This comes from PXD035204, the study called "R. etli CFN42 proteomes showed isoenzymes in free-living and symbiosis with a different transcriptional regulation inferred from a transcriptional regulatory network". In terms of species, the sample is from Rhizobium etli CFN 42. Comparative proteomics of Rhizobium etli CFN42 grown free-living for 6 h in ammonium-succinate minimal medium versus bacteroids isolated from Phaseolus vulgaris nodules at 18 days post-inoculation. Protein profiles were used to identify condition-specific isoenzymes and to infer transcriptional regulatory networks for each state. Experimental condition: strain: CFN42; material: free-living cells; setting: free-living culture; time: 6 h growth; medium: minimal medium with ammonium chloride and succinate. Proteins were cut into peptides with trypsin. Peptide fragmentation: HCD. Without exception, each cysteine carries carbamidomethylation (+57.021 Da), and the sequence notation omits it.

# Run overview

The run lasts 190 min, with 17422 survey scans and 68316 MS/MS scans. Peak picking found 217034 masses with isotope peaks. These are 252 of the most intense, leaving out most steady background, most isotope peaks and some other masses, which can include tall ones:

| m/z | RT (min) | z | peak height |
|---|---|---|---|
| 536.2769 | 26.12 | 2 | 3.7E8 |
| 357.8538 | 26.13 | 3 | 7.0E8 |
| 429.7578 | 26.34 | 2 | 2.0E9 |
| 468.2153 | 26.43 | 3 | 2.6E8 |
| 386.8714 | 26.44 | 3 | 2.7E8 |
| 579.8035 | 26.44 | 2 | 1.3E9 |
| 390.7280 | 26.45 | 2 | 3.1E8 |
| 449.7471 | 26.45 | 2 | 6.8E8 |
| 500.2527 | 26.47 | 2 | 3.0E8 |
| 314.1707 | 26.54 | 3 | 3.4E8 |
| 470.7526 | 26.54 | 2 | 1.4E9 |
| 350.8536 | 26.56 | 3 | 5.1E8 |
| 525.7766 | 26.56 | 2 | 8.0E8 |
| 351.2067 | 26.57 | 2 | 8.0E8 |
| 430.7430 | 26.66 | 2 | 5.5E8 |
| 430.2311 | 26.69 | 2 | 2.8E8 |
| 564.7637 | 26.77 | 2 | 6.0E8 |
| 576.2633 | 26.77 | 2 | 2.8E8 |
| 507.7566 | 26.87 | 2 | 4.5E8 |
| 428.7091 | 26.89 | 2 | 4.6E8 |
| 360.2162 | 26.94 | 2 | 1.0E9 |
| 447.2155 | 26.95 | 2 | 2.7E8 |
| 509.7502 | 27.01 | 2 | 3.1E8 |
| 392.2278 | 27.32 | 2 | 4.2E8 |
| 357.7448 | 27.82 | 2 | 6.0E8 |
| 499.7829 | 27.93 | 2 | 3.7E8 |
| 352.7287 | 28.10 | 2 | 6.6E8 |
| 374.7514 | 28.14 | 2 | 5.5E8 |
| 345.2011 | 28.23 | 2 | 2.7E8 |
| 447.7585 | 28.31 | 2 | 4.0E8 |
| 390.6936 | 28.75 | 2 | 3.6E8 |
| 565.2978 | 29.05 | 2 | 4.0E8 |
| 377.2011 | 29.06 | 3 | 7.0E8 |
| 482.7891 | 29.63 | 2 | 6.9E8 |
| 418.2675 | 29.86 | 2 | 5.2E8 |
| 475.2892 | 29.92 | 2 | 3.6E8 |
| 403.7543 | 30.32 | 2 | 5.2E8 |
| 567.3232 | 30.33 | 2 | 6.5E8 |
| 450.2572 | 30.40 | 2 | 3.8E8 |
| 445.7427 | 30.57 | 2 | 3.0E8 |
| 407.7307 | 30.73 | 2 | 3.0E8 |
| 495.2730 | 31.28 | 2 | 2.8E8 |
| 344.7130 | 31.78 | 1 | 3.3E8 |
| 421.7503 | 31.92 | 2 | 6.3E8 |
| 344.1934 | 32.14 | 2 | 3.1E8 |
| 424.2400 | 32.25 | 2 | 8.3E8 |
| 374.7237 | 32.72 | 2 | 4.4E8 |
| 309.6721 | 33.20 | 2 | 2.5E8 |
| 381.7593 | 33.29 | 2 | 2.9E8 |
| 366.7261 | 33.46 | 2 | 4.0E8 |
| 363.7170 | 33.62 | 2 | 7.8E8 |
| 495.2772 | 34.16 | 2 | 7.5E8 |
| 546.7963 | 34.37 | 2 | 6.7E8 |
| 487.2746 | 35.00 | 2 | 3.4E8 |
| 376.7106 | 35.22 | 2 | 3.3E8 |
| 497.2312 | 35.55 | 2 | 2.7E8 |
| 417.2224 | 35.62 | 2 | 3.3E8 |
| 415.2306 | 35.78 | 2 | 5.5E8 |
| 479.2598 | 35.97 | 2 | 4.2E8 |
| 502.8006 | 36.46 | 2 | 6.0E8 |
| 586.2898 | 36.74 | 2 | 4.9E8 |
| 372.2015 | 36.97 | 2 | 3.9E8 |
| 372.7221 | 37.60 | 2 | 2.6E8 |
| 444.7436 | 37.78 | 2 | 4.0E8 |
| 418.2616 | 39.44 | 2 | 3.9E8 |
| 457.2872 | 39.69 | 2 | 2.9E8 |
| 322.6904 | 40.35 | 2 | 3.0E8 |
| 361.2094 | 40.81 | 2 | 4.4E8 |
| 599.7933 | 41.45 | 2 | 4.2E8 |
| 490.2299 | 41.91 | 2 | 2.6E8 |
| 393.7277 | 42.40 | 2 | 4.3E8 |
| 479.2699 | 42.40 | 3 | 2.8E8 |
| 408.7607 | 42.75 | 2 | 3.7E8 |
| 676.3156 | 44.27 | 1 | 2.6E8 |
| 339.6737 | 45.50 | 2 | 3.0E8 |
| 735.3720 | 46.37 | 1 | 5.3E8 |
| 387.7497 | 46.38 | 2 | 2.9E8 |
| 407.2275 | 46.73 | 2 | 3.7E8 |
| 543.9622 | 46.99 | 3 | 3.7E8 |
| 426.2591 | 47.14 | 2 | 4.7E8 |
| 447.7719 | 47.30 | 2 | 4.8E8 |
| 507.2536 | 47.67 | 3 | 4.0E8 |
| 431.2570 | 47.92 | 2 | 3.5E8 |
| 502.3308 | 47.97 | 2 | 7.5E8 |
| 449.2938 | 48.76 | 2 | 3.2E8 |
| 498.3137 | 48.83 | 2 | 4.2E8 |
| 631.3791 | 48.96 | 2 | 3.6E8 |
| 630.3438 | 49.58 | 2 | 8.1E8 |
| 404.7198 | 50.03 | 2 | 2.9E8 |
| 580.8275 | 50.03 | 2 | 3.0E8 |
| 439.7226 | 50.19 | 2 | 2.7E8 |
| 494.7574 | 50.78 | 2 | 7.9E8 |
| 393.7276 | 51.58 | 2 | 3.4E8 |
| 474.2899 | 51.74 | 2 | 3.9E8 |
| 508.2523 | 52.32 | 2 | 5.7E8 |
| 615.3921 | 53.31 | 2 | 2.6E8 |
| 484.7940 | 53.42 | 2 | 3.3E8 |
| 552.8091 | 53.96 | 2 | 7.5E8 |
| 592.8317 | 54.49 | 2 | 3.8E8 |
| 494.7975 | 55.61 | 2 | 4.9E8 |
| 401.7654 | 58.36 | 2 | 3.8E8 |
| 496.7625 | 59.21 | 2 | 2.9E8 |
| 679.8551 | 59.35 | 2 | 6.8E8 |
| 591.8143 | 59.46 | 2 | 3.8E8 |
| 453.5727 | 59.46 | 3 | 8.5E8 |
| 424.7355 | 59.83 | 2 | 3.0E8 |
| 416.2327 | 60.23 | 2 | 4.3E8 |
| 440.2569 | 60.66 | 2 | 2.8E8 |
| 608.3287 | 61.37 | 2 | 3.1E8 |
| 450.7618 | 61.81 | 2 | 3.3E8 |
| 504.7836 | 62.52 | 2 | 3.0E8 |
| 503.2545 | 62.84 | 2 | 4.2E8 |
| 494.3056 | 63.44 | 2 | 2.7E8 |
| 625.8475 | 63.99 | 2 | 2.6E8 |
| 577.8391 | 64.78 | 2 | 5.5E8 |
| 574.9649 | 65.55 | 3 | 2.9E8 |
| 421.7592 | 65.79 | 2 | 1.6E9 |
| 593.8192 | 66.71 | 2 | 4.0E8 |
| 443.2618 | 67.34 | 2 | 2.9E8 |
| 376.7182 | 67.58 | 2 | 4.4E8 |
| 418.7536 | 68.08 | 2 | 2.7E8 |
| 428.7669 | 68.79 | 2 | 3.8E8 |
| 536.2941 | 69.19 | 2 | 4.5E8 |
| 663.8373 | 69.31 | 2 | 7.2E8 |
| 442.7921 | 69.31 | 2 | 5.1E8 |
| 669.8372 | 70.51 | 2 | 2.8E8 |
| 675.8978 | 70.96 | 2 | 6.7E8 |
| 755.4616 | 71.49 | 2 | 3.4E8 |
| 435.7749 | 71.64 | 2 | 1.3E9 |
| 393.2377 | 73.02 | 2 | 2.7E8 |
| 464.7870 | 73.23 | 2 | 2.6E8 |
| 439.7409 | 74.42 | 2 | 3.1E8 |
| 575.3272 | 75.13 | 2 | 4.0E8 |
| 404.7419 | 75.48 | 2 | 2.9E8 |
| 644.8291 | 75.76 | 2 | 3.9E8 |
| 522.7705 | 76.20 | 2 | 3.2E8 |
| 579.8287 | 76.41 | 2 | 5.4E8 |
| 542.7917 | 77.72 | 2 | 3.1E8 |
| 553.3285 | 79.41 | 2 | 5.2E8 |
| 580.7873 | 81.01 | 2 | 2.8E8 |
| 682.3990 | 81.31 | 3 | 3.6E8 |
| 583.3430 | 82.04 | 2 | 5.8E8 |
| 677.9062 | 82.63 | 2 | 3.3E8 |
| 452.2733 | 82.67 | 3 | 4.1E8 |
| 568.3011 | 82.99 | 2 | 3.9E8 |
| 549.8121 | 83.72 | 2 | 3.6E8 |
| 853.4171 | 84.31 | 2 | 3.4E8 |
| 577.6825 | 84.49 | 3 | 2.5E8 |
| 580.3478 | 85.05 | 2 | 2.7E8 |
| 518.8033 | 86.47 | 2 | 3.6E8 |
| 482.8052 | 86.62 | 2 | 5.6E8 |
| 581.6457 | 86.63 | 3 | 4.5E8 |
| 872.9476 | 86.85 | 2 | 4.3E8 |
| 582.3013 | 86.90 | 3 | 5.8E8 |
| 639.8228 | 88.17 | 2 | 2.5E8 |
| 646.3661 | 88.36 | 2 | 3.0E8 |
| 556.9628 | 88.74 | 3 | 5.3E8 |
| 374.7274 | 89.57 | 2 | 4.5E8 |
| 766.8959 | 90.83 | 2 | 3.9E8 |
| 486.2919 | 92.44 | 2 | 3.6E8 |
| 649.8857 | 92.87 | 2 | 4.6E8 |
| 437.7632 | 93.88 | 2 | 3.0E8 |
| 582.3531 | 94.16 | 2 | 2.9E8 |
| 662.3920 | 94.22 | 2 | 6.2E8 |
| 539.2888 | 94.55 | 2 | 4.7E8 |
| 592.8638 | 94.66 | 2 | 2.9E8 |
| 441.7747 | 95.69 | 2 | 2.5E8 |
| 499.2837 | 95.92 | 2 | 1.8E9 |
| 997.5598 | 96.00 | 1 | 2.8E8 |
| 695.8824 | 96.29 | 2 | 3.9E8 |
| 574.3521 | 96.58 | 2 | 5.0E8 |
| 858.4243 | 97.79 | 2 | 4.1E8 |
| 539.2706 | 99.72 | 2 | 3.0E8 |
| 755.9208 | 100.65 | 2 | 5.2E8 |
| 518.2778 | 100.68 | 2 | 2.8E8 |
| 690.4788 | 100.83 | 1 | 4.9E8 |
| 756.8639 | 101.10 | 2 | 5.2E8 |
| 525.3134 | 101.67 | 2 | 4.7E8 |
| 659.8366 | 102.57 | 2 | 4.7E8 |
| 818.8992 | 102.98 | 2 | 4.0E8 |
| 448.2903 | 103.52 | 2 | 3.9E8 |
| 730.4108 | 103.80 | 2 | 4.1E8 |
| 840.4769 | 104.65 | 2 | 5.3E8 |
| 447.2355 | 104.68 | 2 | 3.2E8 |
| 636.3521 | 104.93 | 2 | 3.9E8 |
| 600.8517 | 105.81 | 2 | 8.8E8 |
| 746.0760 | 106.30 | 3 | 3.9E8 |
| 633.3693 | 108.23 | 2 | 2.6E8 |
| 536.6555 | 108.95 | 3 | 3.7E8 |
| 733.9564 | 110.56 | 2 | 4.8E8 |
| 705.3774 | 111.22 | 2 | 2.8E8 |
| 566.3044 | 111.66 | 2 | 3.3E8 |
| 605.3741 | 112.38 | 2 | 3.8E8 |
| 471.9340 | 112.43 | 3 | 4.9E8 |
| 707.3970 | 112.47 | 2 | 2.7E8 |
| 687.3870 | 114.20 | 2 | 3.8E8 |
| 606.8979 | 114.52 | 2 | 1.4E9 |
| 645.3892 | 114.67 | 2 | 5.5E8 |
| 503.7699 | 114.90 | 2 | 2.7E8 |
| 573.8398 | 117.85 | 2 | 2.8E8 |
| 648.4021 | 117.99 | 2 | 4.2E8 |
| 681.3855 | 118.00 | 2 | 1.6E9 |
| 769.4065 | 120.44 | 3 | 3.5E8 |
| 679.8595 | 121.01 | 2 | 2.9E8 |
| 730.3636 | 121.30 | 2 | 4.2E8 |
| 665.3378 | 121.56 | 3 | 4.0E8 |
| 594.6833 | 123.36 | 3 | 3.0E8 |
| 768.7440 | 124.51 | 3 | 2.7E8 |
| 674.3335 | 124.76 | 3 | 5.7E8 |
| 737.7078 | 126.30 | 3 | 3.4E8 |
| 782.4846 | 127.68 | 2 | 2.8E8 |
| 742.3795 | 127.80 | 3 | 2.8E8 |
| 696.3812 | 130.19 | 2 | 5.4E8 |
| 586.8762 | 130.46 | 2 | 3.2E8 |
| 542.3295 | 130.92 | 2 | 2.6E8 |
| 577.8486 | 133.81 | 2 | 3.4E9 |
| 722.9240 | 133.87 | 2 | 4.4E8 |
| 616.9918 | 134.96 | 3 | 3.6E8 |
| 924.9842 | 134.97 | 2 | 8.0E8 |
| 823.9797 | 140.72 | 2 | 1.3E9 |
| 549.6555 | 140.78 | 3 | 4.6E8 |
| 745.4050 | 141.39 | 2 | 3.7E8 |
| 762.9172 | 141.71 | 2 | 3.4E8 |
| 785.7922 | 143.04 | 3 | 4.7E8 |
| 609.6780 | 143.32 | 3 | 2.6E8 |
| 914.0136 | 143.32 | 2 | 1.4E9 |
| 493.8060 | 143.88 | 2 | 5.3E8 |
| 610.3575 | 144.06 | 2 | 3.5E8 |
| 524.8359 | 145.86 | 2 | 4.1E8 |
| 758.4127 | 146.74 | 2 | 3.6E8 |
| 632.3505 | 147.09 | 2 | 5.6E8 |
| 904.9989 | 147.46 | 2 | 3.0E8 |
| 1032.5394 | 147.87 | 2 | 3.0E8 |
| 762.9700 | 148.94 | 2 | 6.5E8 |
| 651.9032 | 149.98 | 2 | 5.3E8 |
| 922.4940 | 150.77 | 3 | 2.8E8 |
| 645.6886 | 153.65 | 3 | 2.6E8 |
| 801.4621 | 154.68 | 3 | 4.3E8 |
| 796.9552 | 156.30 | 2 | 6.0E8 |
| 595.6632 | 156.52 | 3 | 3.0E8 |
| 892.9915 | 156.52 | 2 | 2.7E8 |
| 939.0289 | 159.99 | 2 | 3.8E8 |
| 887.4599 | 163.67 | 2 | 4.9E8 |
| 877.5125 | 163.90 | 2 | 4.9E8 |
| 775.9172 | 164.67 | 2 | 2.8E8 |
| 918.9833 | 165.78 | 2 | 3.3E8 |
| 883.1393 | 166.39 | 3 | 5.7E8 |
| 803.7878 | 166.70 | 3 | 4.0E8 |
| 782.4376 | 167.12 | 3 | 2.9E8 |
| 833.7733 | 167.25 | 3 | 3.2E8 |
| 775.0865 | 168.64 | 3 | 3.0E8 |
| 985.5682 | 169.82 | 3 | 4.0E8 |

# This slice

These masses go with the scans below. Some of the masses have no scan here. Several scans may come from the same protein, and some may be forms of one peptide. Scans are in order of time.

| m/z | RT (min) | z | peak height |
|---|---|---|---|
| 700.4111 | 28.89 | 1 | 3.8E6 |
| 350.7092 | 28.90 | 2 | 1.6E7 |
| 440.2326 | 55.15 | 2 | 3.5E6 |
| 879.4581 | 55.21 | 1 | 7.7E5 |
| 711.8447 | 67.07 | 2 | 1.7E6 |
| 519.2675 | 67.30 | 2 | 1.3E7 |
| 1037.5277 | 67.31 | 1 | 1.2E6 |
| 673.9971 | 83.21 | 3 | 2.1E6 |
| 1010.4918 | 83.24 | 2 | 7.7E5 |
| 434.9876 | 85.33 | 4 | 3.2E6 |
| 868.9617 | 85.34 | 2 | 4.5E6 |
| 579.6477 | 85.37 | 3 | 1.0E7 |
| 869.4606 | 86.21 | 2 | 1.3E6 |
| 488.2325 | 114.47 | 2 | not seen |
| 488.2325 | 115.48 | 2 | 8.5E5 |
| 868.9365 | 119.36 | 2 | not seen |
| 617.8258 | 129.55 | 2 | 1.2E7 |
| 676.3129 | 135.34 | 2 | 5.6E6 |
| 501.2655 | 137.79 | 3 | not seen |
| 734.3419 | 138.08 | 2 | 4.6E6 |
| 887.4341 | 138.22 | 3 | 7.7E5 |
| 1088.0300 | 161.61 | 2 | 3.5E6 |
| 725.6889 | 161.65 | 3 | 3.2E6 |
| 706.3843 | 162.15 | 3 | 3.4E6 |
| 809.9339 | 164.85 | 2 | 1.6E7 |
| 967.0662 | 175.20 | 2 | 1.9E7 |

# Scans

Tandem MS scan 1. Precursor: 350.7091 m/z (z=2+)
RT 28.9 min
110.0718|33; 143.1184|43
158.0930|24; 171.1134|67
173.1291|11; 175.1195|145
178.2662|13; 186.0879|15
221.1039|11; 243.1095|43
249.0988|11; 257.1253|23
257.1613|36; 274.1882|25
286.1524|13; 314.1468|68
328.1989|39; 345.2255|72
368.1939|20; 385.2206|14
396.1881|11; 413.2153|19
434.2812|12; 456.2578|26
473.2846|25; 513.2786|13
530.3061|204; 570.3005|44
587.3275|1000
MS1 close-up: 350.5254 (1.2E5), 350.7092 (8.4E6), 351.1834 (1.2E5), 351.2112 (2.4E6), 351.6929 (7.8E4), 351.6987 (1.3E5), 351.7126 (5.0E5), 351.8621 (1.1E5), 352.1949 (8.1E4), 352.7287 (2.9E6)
Peaks accounted for: 587.3275 is y6; 530.3061 is y5; 175.1195 is y1; 345.2255 is y3; 314.1468 is internal GGQA; 171.1134 is b2; 570.3005 is y6-NH3; 143.1184 is a2; 243.1095 is internal GGQ; 328.1989 is y3-NH3; 257.1613 is y2-NH3; 456.2578 is y4-NH3; 274.1882 is y2; 473.2846 is y4; 158.0930 is y1-NH3; 257.1253 is internal GQA; 186.0879 is internal GQ; 513.2786 is y5-NH3
Possible sequences: {"IGGQAVR": "99%"}
Protein: Phenazine antibiotic biosynthesis protein (RHE_CH02720, Q2K6P6)

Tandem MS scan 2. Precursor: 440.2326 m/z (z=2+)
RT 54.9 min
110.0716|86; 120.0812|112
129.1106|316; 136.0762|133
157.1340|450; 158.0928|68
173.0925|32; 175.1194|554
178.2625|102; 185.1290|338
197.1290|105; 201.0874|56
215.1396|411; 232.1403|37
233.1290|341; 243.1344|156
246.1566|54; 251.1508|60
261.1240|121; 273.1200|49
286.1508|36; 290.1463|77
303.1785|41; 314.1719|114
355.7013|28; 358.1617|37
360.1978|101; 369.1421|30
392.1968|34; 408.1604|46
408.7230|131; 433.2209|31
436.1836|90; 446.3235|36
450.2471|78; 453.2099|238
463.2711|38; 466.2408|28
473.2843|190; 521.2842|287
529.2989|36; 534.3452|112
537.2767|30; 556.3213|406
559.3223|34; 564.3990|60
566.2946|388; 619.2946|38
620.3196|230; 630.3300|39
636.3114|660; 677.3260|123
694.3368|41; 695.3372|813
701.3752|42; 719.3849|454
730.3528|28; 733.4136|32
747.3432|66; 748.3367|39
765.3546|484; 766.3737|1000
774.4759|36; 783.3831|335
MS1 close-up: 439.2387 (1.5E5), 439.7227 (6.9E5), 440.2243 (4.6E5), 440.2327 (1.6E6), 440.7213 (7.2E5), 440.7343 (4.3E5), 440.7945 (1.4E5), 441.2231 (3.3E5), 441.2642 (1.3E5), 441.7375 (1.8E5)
Peaks accounted for: 766.3737 is y6; 695.3372 is y5; 175.1194 is y1; 157.1340 is a2; 215.1396 is internal EI-CO; 566.2946 is y4; 185.1290 is b2; 453.2099 is y3; 243.1344 is internal EI; 136.0762 is imm. Y; 677.3260 is y5-H2O; 314.1719 is b3; 436.1836 is y3-NH3; 290.1463 is y2; 158.0928 is y1-NH3; 201.0874 is internal AE; 273.1200 is y2-NH3; 173.0925 is internal AE-CO
Possible sequences: {"IAEIYDR": "99%"}
Protein: Glycosyltransferase protein (pssF, Q2K5A0)

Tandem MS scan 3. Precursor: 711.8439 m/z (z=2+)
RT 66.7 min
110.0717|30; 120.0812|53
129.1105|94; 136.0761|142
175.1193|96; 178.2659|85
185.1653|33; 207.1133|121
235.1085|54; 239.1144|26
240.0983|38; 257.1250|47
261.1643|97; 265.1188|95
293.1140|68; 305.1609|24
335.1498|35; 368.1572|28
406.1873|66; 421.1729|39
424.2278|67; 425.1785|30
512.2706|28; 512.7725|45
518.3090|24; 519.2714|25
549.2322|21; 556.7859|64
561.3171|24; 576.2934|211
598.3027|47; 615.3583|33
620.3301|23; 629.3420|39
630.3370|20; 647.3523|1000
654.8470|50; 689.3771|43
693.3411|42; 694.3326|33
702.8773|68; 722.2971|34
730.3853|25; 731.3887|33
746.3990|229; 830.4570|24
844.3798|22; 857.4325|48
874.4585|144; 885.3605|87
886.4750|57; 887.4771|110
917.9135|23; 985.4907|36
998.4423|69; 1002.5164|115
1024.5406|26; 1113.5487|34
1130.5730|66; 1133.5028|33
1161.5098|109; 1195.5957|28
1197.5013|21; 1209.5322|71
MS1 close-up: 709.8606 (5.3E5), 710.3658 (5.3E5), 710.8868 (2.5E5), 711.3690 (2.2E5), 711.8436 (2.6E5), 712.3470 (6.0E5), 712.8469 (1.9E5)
Peaks accounted for: 746.3990 is y7; 576.2934 is y5; 874.4585 is y8; 136.0761 is imm. Y; 1002.5164 is y9; 175.1193 is y1; 265.1188 is a2; 293.1140 is b2; 1130.5730 is y10; 406.1873 is y3; 857.4325 is y8-NH3; 689.3771 is y6; 421.1729 is b3; 985.4907 is y9-NH3; 335.1498 is y2; 1113.5487 is y10-NH3; 519.2714 is y4; 549.2322 is b4
Possible sequences: {"YEQQQGIGLACR": "99%"}
Protein: Probable dihydrodipicolinate synthase protein (RHE_CH03876, Q2K3G4)

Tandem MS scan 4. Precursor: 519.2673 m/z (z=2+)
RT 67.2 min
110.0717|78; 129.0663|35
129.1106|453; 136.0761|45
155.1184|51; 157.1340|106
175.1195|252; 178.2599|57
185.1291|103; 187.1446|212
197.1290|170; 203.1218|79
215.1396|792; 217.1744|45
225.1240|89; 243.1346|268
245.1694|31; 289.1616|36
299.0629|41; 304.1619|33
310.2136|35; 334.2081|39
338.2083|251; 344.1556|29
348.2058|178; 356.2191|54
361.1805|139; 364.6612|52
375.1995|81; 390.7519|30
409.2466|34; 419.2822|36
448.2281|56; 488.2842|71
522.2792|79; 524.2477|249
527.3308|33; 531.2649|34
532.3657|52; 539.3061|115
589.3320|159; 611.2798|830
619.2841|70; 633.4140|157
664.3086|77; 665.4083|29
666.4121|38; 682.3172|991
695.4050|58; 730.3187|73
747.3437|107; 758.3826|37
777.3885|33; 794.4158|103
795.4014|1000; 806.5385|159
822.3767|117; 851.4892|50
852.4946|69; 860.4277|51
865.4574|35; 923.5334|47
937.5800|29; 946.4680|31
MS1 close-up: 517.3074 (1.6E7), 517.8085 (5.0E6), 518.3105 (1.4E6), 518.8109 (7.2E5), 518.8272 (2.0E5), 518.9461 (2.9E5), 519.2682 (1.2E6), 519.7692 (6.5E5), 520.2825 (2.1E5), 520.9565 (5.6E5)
Peaks accounted for: 795.4014 is y7; 682.3172 is y6; 611.2798 is y5; 215.1396 is a2; 243.1346 is b2; 175.1195 is y1; 338.2083 is b3-H2O; 524.2477 is y4; 361.1805 is y3; 157.1340 is internal LA-CO; 185.1291 is internal LA; 225.1240 is b2-H2O; 664.3086 is y6-H2O; 356.2191 is b3; 136.0761 is imm. Y; 409.2466 is b4-H2O; 777.3885 is y7-H2O; 304.1619 is y2; 344.1556 is y3-NH3
Possible sequences: {"EILASYGER": "99%"}
Protein: Glycosyltransferase protein (pssF, Q2K5A0)

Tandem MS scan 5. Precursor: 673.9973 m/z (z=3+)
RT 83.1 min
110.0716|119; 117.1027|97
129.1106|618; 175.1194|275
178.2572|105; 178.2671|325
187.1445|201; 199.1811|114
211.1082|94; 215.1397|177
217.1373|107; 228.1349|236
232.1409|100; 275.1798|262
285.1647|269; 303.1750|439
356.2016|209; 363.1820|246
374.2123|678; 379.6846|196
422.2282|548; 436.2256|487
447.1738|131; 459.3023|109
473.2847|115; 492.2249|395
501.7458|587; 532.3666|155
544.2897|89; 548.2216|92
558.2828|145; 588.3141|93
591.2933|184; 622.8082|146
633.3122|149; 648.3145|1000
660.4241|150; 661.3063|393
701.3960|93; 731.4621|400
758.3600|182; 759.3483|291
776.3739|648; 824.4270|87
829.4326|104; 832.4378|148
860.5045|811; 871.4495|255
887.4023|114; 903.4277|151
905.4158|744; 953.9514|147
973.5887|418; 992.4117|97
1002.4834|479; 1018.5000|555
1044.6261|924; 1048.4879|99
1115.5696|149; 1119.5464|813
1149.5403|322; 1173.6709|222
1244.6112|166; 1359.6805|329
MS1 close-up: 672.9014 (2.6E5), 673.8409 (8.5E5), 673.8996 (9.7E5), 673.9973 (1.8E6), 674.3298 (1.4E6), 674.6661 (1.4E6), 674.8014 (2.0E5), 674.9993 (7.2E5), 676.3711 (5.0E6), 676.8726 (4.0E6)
Peaks accounted for: 648.3145 is y6; 905.4158 is y8; 776.3739 is y7; 501.7458 is b9++; 1018.5000 is y9; 436.2256 is b8++; 1002.4834 is b9; 492.2249 is y4; 661.3063 is b6; 1359.6805 is y12; 1149.5403 is y10; 759.3483 is y7-NH3; 175.1194 is y1; 871.4495 is b8; 363.1820 is y3; 187.1445 is a2; 379.6846 is b7++; 591.2933 is y5; 758.3600 is b7; 215.1397 is b2; 1244.6112 is b11; 903.4277 is y16++; 633.3122 is a6; 1115.5696 is b10; 953.9514 is y17++; 622.8082 is b11++; 558.2828 is b10++; 447.1738 is internal DGHH; 110.0716 is imm. H; 887.4023 is y8-H2O; 232.1409 is y2
Possible sequences: {"LTDGHHPIMIEQGVEMGR": "99%"}
Protein: Phenazine antibiotic biosynthesis protein (RHE_CH02720, Q2K6P6)

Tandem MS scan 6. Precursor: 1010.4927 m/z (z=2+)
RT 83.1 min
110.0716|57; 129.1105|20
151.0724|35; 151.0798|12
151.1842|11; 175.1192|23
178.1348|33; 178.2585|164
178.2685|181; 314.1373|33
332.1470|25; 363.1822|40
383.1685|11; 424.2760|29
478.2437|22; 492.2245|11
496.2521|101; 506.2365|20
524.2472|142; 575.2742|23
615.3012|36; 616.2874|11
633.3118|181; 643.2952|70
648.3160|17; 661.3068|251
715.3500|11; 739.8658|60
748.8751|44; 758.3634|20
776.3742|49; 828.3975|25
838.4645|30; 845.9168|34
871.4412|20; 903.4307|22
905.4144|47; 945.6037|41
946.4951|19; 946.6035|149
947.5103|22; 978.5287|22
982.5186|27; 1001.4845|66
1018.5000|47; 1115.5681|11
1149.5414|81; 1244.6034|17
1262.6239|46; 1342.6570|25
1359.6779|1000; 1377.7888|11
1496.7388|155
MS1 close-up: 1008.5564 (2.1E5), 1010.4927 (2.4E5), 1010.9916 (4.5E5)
The same neutral mass as scan 5, at another charge and at about the same time. The peaks in common include scan 5's y4, y6, y7, y8, y9, y10, y12 and y16++.
Peaks accounted for: 1359.6779 is y12; 661.3068 is b6; 633.3118 is a6; 1496.7388 is y13; 524.2472 is b5; 496.2521 is a5; 1149.5414 is y10; 643.2952 is b6-H2O; 1001.4845 is parent-H2O++; 739.8658 is y13-H2O++; 110.0716 is imm. H; 776.3742 is y7; 905.4144 is y8; 1018.5000 is y9; 1262.6239 is y11; 748.8751 is y13++; 363.1822 is y3; 845.9168 is y15++; 332.1470 is internal GHH; 1342.6570 is y12-NH3; 575.2742 is y10++; 175.1192 is y1; 903.4307 is y16++; 506.2365 is b5-H2O; 871.4412 is b8; 758.3634 is b7; 1244.6034 is b11; 648.3160 is y6; 492.2245 is y4; 1115.5681 is b10; 715.3500 is b13++
Possible sequences: {"LTDGHHPIMIEQGVEMGR": "99%"}
Protein: Phenazine antibiotic biosynthesis protein (RHE_CH02720, Q2K6P6)

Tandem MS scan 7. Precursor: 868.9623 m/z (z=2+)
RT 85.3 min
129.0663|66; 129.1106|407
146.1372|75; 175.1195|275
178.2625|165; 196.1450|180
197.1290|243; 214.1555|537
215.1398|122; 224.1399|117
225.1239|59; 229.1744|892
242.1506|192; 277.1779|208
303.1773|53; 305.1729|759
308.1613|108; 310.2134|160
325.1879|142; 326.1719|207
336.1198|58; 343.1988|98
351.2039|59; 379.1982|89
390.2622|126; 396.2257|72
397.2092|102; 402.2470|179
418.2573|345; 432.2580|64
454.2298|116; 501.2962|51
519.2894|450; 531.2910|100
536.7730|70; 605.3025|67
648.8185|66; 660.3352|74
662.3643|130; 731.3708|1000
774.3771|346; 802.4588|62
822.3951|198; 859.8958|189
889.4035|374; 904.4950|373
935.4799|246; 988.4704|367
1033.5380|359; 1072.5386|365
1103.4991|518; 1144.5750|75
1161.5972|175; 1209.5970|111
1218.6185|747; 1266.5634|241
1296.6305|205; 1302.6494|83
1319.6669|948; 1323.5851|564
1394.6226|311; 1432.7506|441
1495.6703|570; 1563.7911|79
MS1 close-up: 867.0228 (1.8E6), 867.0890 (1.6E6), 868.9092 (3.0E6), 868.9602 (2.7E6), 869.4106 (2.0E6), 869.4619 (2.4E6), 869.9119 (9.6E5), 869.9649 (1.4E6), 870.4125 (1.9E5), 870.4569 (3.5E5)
Peaks accounted for: 1072.5386 is y8; 175.1195 is y1; 935.4799 is y7; 197.1290 is b2-H2O; 1296.6305 is y10; 822.3951 is y6; 402.2470 is y3; 310.2134 is b3-H2O; 662.3643 is y5; 215.1398 is b2; 1209.5970 is y9; 536.7730 is y8++; 605.3025 is y9++; 648.8185 is y10++; 802.4588 is b7; 303.1773 is y2
Possible sequences: {"LTLISHHLCPYVQR": "90%"}
Protein: glutathione transferase (gstch1, Q2KDI2)

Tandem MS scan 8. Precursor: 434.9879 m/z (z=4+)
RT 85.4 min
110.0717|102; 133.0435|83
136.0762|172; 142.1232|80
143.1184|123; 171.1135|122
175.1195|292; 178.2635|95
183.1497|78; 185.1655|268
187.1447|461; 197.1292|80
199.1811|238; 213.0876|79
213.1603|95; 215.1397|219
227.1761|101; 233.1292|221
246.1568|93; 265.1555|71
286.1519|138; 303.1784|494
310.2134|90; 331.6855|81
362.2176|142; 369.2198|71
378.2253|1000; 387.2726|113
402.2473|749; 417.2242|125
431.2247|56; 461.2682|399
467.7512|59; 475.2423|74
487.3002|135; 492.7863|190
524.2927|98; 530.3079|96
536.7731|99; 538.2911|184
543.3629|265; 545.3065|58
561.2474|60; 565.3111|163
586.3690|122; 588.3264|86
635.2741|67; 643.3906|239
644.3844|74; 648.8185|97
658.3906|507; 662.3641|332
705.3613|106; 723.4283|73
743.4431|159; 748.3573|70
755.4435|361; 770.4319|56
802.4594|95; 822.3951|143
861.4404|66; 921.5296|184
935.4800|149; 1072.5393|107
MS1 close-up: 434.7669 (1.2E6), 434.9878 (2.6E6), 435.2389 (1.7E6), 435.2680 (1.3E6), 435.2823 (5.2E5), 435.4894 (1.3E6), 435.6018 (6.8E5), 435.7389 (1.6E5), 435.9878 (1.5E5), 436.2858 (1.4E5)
Same neutral mass as scan 7, in a different charge state and at about the same time. The peaks in common include that scan's y2, y3, y5, y6, y7, y8, y8++ and y10++.
Peaks accounted for: 402.2473 is y3; 303.1784 is y2; 187.1447 is a2; 662.3641 is y5; 175.1195 is y1; 215.1397 is b2; 538.2911 is b9++; 136.0762 is imm. Y; 565.3111 is y4; 935.4800 is y7; 822.3951 is y6; 286.1519 is y2-NH3; 1072.5393 is y8; 705.3613 is y11++; 110.0717 is imm. H; 536.7731 is y8++; 648.8185 is y10++; 802.4594 is b7; 310.2134 is b3-H2O; 133.0435 is imm. C(cam); 331.6855 is y5++; 197.1292 is b2-H2O; 475.2423 is internal ISHH
Possible sequences: {"LTLISHHLCPYVQR": "99%"}
Protein: glutathione transferase (gstch1, Q2KDI2)

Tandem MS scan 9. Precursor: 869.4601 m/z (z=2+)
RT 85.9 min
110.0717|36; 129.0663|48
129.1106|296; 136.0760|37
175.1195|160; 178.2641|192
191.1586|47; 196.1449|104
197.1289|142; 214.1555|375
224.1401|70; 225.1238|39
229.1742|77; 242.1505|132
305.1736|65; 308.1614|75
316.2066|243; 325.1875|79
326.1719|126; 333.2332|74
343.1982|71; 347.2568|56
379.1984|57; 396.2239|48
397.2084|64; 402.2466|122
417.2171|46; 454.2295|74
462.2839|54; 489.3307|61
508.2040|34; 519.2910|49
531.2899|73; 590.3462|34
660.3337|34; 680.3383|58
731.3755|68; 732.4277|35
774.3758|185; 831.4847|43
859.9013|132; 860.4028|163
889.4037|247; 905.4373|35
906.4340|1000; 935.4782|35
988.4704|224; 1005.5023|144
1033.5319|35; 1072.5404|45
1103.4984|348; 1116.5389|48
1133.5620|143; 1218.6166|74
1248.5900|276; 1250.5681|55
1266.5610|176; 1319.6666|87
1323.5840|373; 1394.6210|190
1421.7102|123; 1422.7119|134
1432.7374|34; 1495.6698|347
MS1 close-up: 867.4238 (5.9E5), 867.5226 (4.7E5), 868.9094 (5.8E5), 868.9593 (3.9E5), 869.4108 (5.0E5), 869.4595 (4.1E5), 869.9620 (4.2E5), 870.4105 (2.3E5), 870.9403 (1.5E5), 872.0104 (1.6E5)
Peaks accounted for: 175.1195 is y1; 197.1289 is b2-H2O; 402.2466 is y3; 1072.5404 is y8; 136.0760 is imm. Y; 110.0717 is imm. H; 935.4782 is y7
Possible sequences: {"LTLISHHLCPYVQR at M+1": "25%", "something else": "75%"}
Protein: glutathione transferase (gstch1, Q2KDI2), if the peptide is right

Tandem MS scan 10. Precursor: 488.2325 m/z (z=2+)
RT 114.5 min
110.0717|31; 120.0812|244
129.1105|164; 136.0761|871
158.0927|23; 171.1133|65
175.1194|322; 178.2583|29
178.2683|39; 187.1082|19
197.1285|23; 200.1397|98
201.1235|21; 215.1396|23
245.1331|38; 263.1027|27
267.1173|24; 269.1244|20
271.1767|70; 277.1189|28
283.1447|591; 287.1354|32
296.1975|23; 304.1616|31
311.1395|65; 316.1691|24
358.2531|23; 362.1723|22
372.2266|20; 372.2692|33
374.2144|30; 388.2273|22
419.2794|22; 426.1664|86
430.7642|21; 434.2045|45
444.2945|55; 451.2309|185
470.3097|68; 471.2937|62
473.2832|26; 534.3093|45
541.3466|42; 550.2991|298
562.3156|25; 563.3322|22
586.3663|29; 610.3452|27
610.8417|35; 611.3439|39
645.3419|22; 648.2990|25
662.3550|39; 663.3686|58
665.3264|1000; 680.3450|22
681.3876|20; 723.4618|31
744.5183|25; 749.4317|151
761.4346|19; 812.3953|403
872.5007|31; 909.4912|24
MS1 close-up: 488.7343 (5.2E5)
Peaks accounted for: 665.3264 is y5; 136.0761 is imm. Y; 283.1447 is a2; 812.3953 is y6; 175.1194 is y1; 550.2991 is y4; 120.0812 is imm. F; 451.2309 is y3; 426.1664 is b3; 311.1395 is b2; 434.2045 is y3-NH3; 287.1354 is y2-NH3; 304.1616 is y2; 277.1189 is internal FE; 263.1027 is internal FD; 648.2990 is y5-NH3; 158.0927 is y1-NH3; 362.1723 is internal FDV
Possible sequences: {"YFDVFER": "99%"}
Protein: glutathione transferase (gstch1, Q2KDI2)
Probably mixed in: LGAPTLDLAHVAAGR/3 at m/z 487.94, with 171.1133 is b2; 374.2144 is y4; 473.2832 is y5; 610.3452 is y6; 909.4912 is y9

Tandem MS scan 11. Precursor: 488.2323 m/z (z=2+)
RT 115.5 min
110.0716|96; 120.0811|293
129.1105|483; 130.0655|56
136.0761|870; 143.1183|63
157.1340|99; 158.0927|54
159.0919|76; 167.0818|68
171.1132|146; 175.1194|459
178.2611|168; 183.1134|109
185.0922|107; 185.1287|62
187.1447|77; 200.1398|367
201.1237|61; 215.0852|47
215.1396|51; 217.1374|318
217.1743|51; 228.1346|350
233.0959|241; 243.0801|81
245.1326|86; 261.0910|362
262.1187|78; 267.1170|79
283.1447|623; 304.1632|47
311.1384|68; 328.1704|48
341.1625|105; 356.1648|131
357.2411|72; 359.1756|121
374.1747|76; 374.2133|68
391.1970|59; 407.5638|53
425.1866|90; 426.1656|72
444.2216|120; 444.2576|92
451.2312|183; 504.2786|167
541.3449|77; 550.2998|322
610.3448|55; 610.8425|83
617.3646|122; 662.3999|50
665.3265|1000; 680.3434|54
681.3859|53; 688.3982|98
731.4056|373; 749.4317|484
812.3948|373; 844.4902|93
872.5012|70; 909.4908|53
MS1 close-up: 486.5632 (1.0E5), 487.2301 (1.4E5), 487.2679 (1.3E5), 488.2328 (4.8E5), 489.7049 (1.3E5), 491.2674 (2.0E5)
Same precursor as scan 10. Shared peaks include that scan's b2, b3, y1, y2, y3, y4, y5 and y6.
Peaks accounted for: 665.3265 is y5; 136.0761 is imm. Y; 283.1447 is a2; 175.1194 is y1; 812.3948 is y6; 550.2998 is y4; 120.0811 is imm. F; 451.2312 is y3; 426.1656 is b3; 311.1384 is b2; 158.0927 is y1-NH3; 304.1632 is y2
Possible sequences: {"YFDVFER": "99%"}
Protein: glutathione transferase (gstch1, Q2KDI2)

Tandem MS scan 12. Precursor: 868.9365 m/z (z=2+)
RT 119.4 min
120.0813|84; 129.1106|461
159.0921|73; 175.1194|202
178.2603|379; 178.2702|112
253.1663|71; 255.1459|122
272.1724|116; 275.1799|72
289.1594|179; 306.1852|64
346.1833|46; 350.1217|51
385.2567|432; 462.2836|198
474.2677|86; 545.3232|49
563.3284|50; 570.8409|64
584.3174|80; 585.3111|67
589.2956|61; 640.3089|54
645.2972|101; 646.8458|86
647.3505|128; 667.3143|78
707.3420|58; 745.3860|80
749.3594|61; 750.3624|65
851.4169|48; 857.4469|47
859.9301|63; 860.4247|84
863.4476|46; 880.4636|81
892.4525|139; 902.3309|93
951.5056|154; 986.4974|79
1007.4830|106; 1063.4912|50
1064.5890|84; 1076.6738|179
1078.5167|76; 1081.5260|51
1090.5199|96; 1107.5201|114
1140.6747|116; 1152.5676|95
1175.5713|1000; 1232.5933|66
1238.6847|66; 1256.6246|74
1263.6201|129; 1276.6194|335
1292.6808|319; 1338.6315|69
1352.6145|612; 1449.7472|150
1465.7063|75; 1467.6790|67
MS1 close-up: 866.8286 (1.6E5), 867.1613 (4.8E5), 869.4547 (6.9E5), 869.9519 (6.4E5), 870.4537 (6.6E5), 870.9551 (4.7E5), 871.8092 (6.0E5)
Peaks accounted for: 1352.6145 is b12; 385.2567 is y3; 175.1194 is y1; 647.3505 is y5; 255.1459 is y2-NH3; 272.1724 is y2; 1090.5199 is b10; 1152.5676 is y10; 120.0813 is imm. F; 860.4247 is parent-NH3++; 1465.7063 is b13; 253.1663 is b2-NH3; 1338.6315 is y12; 1467.6790 is y13; 859.9301 is parent-H2O++; 1081.5260 is y9
Possible sequences: {"LREGEASFAEFDLPR": "99%"}
Protein: Phenazine antibiotic biosynthesis protein (RHE_CH02720, Q2K6P6)

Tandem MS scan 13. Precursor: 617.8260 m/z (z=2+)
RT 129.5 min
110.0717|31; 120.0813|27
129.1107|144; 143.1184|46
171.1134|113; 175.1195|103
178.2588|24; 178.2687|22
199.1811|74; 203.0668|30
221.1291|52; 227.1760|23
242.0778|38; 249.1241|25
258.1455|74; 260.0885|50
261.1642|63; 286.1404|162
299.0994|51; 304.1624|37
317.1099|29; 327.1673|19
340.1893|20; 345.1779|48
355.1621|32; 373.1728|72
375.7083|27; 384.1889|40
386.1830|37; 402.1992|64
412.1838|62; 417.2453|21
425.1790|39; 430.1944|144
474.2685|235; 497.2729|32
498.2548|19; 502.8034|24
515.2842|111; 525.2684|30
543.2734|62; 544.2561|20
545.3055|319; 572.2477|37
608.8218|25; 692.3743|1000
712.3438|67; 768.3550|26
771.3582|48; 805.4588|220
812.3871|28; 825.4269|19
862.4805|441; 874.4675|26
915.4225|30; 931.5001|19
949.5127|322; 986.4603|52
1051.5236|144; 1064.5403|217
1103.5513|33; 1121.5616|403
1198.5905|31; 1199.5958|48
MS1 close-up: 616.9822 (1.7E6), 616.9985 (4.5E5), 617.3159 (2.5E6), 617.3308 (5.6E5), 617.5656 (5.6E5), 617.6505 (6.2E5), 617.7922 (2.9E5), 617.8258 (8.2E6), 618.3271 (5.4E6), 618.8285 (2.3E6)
Peaks accounted for: 692.3743 is y6; 862.4805 is y8; 1121.5616 is y11; 949.5127 is y9; 545.3055 is y5; 474.2685 is y4; 805.4588 is y7; 1064.5403 is y10; 286.1404 is b3; 430.1944 is b5; 171.1134 is b2; 515.2842 is a6; 175.1195 is y1; 258.1455 is a3; 373.1728 is b4; 402.1992 is a5; 412.1838 is b5-H2O; 543.2734 is b6; 260.0885 is internal GDS; 345.1779 is a4; 143.1184 is a2; 242.0778 is internal GDS-H2O; 304.1624 is y2; 1103.5513 is y11-H2O; 355.1621 is b4-H2O; 203.0668 is internal DS; 525.2684 is b6-H2O; 317.1099 is internal GDSG; 120.0813 is imm. F; 608.8218 is parent-H2O++; 417.2453 is y3
Possible sequences: {"LGDSGIFAGLER": "99%"}
Protein: glutathione transferase (gstch1, Q2KDI2)

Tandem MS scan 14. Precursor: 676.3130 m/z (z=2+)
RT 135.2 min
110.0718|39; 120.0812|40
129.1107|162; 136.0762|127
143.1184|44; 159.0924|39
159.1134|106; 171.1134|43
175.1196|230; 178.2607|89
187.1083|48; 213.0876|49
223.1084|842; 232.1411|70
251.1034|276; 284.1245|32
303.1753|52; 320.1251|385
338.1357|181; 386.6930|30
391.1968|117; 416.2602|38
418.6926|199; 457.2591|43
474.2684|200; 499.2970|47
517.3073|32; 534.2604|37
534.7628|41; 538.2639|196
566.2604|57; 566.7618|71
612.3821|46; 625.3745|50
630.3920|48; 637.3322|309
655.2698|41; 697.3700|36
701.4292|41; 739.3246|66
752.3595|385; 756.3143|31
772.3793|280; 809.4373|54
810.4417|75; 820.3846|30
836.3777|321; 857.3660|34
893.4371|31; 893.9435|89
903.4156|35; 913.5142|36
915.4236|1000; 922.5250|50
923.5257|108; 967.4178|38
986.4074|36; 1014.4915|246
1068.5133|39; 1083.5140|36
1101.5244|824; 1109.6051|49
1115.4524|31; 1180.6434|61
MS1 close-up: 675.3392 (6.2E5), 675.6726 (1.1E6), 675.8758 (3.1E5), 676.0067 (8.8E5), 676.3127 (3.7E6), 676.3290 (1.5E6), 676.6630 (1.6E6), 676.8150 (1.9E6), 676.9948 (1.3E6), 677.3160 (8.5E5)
Peaks accounted for: 915.4236 is y7; 223.1084 is a2; 1101.5244 is y9; 320.1251 is b3-H2O; 752.3595 is y6; 637.3322 is y5; 251.1034 is b2; 1014.4915 is y8; 175.1196 is y1; 538.2639 is y4; 338.1357 is b3; 136.0762 is imm. Y; 391.1968 is y3; 159.1134 is internal SV-CO; 187.1083 is internal SV; 120.0812 is imm. F; 1083.5140 is y9-H2O
Possible sequences: {"SYSVYDVFTDR": "99%"}
Protein: Phenazine antibiotic biosynthesis protein (RHE_CH02720, Q2K6P6)

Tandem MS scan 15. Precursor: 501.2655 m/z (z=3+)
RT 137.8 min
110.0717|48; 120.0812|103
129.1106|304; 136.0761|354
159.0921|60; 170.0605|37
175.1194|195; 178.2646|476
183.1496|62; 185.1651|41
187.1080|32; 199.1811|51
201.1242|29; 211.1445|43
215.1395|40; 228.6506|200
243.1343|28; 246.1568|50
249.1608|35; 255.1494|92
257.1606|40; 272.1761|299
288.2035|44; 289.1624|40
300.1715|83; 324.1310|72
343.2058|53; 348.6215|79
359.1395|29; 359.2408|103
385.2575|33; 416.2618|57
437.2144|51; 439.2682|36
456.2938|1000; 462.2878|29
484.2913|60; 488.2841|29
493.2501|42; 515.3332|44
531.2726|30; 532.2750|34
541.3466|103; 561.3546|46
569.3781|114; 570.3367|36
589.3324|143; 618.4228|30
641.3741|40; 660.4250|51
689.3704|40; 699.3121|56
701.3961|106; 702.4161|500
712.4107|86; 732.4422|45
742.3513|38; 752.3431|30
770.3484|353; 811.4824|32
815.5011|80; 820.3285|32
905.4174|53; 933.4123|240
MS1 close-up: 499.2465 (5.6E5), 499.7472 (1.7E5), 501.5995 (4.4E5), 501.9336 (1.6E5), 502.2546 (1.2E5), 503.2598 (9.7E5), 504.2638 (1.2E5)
Peaks accounted for: 456.2938 is y4; 136.0761 is imm. Y; 770.3484 is b7; 933.4123 is b8; 228.6506 is y4++; 175.1194 is y1; 569.3781 is y5; 120.0812 is imm. F; 359.2408 is y3; 324.1310 is b3; 183.1496 is internal LP-CO; 699.3121 is b6; 905.4174 is a8; 437.2144 is b4; 246.1568 is y2; 110.0717 is imm. H; 732.4422 is y6; 211.1445 is internal LP; 215.1395 is internal EI-CO; 742.3513 is a7; 439.2682 is y4-NH3; 752.3431 is b7-H2O; 243.1343 is internal EI
Possible sequences: {"GHEIFDAYLPLAR": "99%"}
Protein: Probable dihydrodipicolinate synthase protein (RHE_CH03876, Q2K3G4)

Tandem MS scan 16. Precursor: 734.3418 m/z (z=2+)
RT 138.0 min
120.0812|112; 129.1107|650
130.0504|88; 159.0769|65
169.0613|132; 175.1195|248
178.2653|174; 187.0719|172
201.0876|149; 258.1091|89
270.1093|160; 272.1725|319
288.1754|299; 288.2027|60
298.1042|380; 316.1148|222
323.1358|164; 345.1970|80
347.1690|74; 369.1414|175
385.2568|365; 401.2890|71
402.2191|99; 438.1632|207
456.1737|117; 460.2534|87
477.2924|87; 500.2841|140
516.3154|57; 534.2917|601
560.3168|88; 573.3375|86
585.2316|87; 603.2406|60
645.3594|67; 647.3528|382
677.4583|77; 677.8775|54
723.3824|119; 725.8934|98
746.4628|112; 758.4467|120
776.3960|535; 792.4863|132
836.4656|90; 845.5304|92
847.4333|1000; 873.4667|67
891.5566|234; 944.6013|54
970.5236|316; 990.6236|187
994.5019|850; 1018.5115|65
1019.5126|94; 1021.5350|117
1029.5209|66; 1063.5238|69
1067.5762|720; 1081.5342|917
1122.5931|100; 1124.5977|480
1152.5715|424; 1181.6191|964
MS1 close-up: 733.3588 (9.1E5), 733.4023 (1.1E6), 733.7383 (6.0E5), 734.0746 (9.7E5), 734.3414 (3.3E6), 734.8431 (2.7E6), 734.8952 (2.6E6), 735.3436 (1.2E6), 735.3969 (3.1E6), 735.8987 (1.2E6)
Against scan 12, the neutral mass is about 269.19 Da lighter. Shared peaks include scan 12's y1, y2, y3, y5, y9 and y10.
Peaks accounted for: 847.4333 is y7; 1081.5342 is y9; 994.5019 is y8; 776.3960 is y6; 1152.5715 is y10; 647.3528 is y5; 298.1042 is b3-H2O; 385.2568 is y3; 272.1725 is y2; 175.1195 is y1; 316.1148 is b3; 369.1414 is b4-H2O; 187.0719 is b2; 201.0876 is internal EA; 500.2841 is y4; 169.0613 is b2-H2O; 456.1737 is b5-H2O; 120.0812 is imm. F; 258.1091 is internal GEA; 1063.5238 is y9-H2O; 159.0769 is a2; 603.2406 is b6-H2O
Possible sequences: {"EGEASFAEFDLPR": "99%"}
Protein: Phenazine antibiotic biosynthesis protein (RHE_CH02720, Q2K6P6)

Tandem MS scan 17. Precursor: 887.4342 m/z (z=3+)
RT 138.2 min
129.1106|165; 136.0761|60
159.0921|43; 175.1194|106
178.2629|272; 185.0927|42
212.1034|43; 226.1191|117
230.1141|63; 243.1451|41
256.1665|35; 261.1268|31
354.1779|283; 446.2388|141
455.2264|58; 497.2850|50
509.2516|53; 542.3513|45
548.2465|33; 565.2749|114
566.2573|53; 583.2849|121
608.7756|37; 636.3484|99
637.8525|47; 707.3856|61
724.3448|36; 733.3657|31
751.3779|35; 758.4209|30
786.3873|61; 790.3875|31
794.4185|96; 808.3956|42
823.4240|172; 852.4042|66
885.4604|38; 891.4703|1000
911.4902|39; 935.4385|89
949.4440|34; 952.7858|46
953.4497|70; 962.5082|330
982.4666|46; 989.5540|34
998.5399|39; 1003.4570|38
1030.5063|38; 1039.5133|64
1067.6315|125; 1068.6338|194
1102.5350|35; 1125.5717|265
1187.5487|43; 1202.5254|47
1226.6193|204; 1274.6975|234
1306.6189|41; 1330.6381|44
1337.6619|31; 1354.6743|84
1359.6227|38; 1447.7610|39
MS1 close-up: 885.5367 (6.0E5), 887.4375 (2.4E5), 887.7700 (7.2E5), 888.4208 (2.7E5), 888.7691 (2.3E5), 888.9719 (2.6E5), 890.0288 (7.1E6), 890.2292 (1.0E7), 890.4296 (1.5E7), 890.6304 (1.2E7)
Peaks accounted for: 891.4703 is y9; 962.5082 is y10; 354.1779 is internal PQQ; 1125.5717 is y11; 1226.6193 is y12; 446.2388 is y9++; 583.2849 is b5; 226.1191 is internal PQ; 565.2749 is b5-H2O; 175.1194 is y1; 636.3484 is y6; 794.4185 is y8; 1354.6743 is y13; 1039.5133 is y20++; 230.1141 is b2; 707.3856 is y7; 136.0761 is imm. Y; 455.2264 is b4; 566.2573 is b5-NH3; 509.2516 is internal PAGPW; 982.4666 is y19-NH3++; 159.0921 is imm. W; 212.1034 is b2-H2O; 808.3956 is b8; 185.0927 is internal PS; 1306.6189 is b12; 1030.5063 is y20-H2O++; 751.3779 is b7; 790.3875 is b8-H2O; 1337.6619 is y13-NH3; 733.3657 is b7-H2O
Possible sequences: {"QTPQQPAGPWSQQTYAPSAGGSFLR": "99%"}
Protein: Hypothetical conserved protein (RHE_CH03070, Q2K5P9)

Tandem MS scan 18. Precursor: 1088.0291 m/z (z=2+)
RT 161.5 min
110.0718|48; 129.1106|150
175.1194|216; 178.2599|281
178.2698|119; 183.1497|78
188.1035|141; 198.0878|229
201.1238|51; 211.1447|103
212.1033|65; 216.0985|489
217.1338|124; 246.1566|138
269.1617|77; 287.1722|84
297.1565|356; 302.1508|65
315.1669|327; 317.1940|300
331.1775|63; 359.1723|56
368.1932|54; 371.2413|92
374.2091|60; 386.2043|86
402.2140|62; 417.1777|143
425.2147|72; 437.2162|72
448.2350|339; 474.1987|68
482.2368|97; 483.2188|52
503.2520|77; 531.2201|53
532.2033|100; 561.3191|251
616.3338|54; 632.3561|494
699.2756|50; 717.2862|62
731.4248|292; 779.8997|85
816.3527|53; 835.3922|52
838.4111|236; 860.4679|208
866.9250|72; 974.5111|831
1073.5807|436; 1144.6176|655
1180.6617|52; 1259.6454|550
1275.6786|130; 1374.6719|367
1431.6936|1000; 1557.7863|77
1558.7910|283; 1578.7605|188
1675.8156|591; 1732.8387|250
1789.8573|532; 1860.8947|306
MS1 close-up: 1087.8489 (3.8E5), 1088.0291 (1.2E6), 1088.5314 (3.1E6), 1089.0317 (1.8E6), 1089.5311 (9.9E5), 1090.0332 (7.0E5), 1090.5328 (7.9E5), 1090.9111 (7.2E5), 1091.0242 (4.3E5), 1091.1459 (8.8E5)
Peaks accounted for: 1431.6936 is y14; 974.5111 is y9; 1144.6176 is y11; 1675.8156 is y16; 1259.6454 is y12; 1789.8573 is y18; 632.3561 is y6; 216.0985 is b2; 1073.5807 is y10; 1374.6719 is y13; 297.1565 is b3-H2O; 448.2350 is y4; 315.1669 is b3; 1860.8947 is y19; 317.1940 is y3; 731.4248 is y7; 561.3191 is y5; 1732.8387 is y17; 838.4111 is y16++; 198.0878 is b2-H2O; 175.1194 is y1; 860.4679 is y8; 1578.7605 is y15; 417.1777 is internal PFGD; 188.1035 is a2; 246.1566 is y2; 532.2033 is internal PFGDD; 482.2368 is b6-H2O; 386.2043 is b4; 287.1722 is a3; 866.9250 is y17++; 425.2147 is b5-H2O; 212.1033 is internal GGP; 302.1508 is internal GPF; 359.1723 is internal GGPF; 368.1932 is b4-H2O; 483.2188 is b6-NH3; 201.1238 is internal TV
Possible sequences: {"NTVAGGPFGDDAVNEVALMAAR": "99%"}
Protein: Glycosyltransferase protein (pssF, Q2K5A0)

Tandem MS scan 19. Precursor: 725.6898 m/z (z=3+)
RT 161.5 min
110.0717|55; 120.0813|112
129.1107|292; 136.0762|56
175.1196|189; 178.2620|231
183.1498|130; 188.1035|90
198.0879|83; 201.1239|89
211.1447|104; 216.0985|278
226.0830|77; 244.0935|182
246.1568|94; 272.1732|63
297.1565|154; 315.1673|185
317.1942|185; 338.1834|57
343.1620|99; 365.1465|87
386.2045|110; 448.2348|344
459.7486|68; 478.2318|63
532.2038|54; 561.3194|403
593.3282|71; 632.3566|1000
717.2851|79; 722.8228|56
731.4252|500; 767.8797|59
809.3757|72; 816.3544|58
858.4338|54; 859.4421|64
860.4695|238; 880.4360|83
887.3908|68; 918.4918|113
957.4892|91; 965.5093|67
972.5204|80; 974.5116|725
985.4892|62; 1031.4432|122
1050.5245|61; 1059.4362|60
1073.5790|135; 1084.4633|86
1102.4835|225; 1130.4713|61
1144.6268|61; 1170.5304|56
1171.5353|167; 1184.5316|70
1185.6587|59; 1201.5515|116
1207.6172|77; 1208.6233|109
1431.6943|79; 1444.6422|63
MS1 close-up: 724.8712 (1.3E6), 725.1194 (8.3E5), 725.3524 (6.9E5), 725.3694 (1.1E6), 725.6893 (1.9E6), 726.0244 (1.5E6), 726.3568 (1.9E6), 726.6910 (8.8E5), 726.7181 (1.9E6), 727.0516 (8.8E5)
Same neutral mass as scan 18, in a different charge state and at about the same time. Shared peaks include scan 18's y5, y6, y7, y8, y9, y10, y11 and y14.
Peaks accounted for: 632.3566 is y6; 974.5116 is y9; 731.4252 is y7; 561.3194 is y5; 448.2348 is y4; 216.0985 is b2; 860.4695 is y8; 1102.4835 is b12; 175.1196 is y1; 317.1942 is y3; 315.1673 is b3; 244.0935 is internal NE; 297.1565 is b3-H2O; 1073.5790 is y10; 1031.4432 is b11; 1201.5515 is b13; 120.0813 is imm. F; 386.2045 is b4; 343.1620 is internal VNE; 246.1568 is y2; 957.4892 is y9-NH3; 188.1035 is a2; 201.1239 is internal TV; 1084.4633 is b12-H2O; 198.0879 is b2-H2O; 1431.6943 is y14; 226.0830 is internal NE-H2O; 1184.5316 is b13-NH3; 1444.6422 is b15; 1144.6268 is y11; 532.2038 is internal PFGDD
Possible sequences: {"NTVAGGPFGDDAVNEVALMAAR": "99%"}
Protein: Glycosyltransferase protein (pssF, Q2K5A0)

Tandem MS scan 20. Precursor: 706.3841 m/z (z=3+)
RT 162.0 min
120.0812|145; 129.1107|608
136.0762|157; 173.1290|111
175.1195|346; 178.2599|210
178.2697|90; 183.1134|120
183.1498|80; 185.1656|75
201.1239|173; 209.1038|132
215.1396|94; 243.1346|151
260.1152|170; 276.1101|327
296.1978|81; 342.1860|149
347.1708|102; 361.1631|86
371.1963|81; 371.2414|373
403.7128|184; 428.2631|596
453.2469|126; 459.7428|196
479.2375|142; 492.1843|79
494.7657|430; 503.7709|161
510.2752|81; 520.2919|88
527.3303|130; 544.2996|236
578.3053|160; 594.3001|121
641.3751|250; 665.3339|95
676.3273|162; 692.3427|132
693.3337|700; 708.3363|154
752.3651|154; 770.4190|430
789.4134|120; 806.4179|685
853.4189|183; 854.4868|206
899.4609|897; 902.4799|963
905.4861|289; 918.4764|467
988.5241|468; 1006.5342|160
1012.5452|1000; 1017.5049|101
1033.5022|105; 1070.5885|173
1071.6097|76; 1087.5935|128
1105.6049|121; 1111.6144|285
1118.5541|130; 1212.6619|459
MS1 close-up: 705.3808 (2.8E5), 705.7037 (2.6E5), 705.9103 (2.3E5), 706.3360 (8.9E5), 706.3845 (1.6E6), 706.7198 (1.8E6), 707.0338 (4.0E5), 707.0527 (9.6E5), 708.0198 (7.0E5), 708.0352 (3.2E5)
Peaks accounted for: 1012.5452 is y9; 899.4609 is y8; 693.3337 is b8; 806.4179 is b9; 428.2631 is y4; 988.5241 is b11-H2O; 1212.6619 is y11; 494.7657 is b11-H2O++; 770.4190 is y7; 371.2414 is y3; 175.1195 is y1; 905.4861 is b10; 1111.6144 is y10; 641.3751 is y6; 544.2996 is b12-H2O++; 403.7128 is b9++; 201.1239 is internal VT; 503.7709 is b11++; 578.3053 is b7; 1006.5342 is b11; 243.1346 is internal LE; 479.2375 is b6; 209.1038 is b2; 527.3303 is y5; 1087.5935 is b12-H2O; 453.2469 is b10++; 1105.6049 is b12; 183.1134 is internal VT-H2O; 173.1290 is internal VT-CO; 347.1708 is b8++; 665.3339 is a8; 215.1396 is internal LE-CO
Possible sequences: {"AHGAAAVDLVTVLEENVGPVR": "99%"}
Protein: Phenazine antibiotic biosynthesis protein (RHE_CH02720, Q2K6P6)

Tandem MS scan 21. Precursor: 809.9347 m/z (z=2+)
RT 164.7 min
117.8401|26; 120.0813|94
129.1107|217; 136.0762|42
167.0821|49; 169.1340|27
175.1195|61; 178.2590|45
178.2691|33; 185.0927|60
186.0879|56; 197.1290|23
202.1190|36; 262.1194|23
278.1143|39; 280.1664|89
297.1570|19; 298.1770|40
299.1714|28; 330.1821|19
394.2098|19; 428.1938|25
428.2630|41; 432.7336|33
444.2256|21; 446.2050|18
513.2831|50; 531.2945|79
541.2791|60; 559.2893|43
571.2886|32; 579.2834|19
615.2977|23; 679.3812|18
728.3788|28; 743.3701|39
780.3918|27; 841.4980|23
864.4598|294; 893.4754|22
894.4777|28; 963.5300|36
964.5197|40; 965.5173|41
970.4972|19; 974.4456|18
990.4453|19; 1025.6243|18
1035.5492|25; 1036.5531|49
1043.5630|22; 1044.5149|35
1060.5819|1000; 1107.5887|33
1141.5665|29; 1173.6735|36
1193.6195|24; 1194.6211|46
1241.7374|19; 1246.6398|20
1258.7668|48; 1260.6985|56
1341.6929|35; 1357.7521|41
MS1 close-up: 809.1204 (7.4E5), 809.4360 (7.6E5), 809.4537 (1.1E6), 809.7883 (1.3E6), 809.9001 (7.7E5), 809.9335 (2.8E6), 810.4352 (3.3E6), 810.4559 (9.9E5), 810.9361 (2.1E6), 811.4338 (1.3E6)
Peaks accounted for: 1060.5819 is y10; 864.4598 is y8; 120.0813 is imm. F; 280.1664 is internal PSL-H2O; 531.2945 is a6; 175.1195 is y1; 541.2791 is b6-H2O; 185.0927 is internal PS; 1260.6985 is y12; 167.0821 is internal PS-H2O; 559.2893 is b6; 1357.7521 is y13; 298.1770 is internal PSL; 1173.6735 is y11; 963.5300 is y9; 432.7336 is y8++; 169.1340 is internal PV-CO; 428.1938 is b5-H2O; 262.1194 is b3; 197.1290 is internal PV; 1043.5630 is y10-NH3; 679.3812 is y13++; 446.2050 is b5
Possible sequences: {"GGFPSLPVPTSGLSFR": "90%"}
Protein: Glycosyltransferase protein (pssF, Q2K5A0)

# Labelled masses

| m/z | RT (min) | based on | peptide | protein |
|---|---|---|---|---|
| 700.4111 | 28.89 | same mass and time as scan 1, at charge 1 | IGGQAVR | Phenazine antibiotic biosynthesis protein (Q2K6P6) |
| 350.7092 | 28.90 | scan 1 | IGGQAVR | Phenazine antibiotic biosynthesis protein (Q2K6P6) |
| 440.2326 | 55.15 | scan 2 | IAEIYDR | pssF |
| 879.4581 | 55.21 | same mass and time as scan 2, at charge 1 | IAEIYDR | pssF |
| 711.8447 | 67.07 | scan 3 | YEQQQGIGLACR | Probable dihydrodipicolinate synthase protein (Q2K3G4) |
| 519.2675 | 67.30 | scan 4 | EILASYGER | pssF |
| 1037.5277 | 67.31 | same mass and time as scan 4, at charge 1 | EILASYGER | pssF |
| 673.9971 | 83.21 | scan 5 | LTDGHHPIMIEQGVEMGR | Phenazine antibiotic biosynthesis protein (Q2K6P6) |
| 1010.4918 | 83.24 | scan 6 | LTDGHHPIMIEQGVEMGR | Phenazine antibiotic biosynthesis protein (Q2K6P6) |
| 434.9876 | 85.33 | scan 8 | LTLISHHLCPYVQR | gstch1 |
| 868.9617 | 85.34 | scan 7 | LTLISHHLCPYVQR | gstch1 |
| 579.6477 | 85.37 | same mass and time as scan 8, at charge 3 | LTLISHHLCPYVQR | gstch1 |
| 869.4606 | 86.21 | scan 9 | LTLISHHLCPYVQR at M+1 (only a guess) | gstch1, if the peptide is right |
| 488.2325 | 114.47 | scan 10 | YFDVFER | gstch1 |
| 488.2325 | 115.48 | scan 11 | YFDVFER | gstch1 |
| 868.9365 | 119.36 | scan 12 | LREGEASFAEFDLPR | Phenazine antibiotic biosynthesis protein (Q2K6P6) |
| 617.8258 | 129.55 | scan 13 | LGDSGIFAGLER | gstch1 |
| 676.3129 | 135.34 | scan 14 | SYSVYDVFTDR | Phenazine antibiotic biosynthesis protein (Q2K6P6) |
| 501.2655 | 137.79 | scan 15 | GHEIFDAYLPLAR | Probable dihydrodipicolinate synthase protein (Q2K3G4) |
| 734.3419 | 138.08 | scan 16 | EGEASFAEFDLPR | Phenazine antibiotic biosynthesis protein (Q2K6P6) |
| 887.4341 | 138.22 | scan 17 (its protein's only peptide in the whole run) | QTPQQPAGPWSQQTYAPSAGGSFLR | Hypothetical conserved protein (Q2K5P9) (rests on one peptide) |
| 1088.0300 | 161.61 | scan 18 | NTVAGGPFGDDAVNEVALMAAR | pssF |
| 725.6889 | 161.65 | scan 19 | NTVAGGPFGDDAVNEVALMAAR | pssF |
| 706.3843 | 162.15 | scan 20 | AHGAAAVDLVTVLEENVGPVR | Phenazine antibiotic biosynthesis protein (Q2K6P6) |
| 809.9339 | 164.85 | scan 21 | GGFPSLPVPTSGLSFR | pssF |
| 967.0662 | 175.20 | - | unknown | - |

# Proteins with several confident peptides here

- Scans 1, 5, 6, 12, 14, 16 and 20: 6 peptides of Phenazine antibiotic biosynthesis protein (RHE_CH02720, Q2K6P6). These scans cover residues 4-14, 89-109, 114-128, 252-269 and 289-295 of its 303 residues.
- Scans 2, 4, 18, 19 and 21: 4 peptides of Glycosyltransferase protein (pssF, Q2K5A0). These scans cover residues 46-54, 98-104, 140-155 and 261-282 of its 294 residues.
- Scans 3 and 15: 2 peptides of Probable dihydrodipicolinate synthase protein (RHE_CH03876, Q2K3G4). These scans cover residues 240-264 of its 310 residues.
- Scans 7, 8, 10, 11 and 13: 3 peptides of glutathione transferase (gstch1, Q2KDI2). These scans cover residues 4-17 and 165-183 of its 227 residues. Scan 9 may belong here too.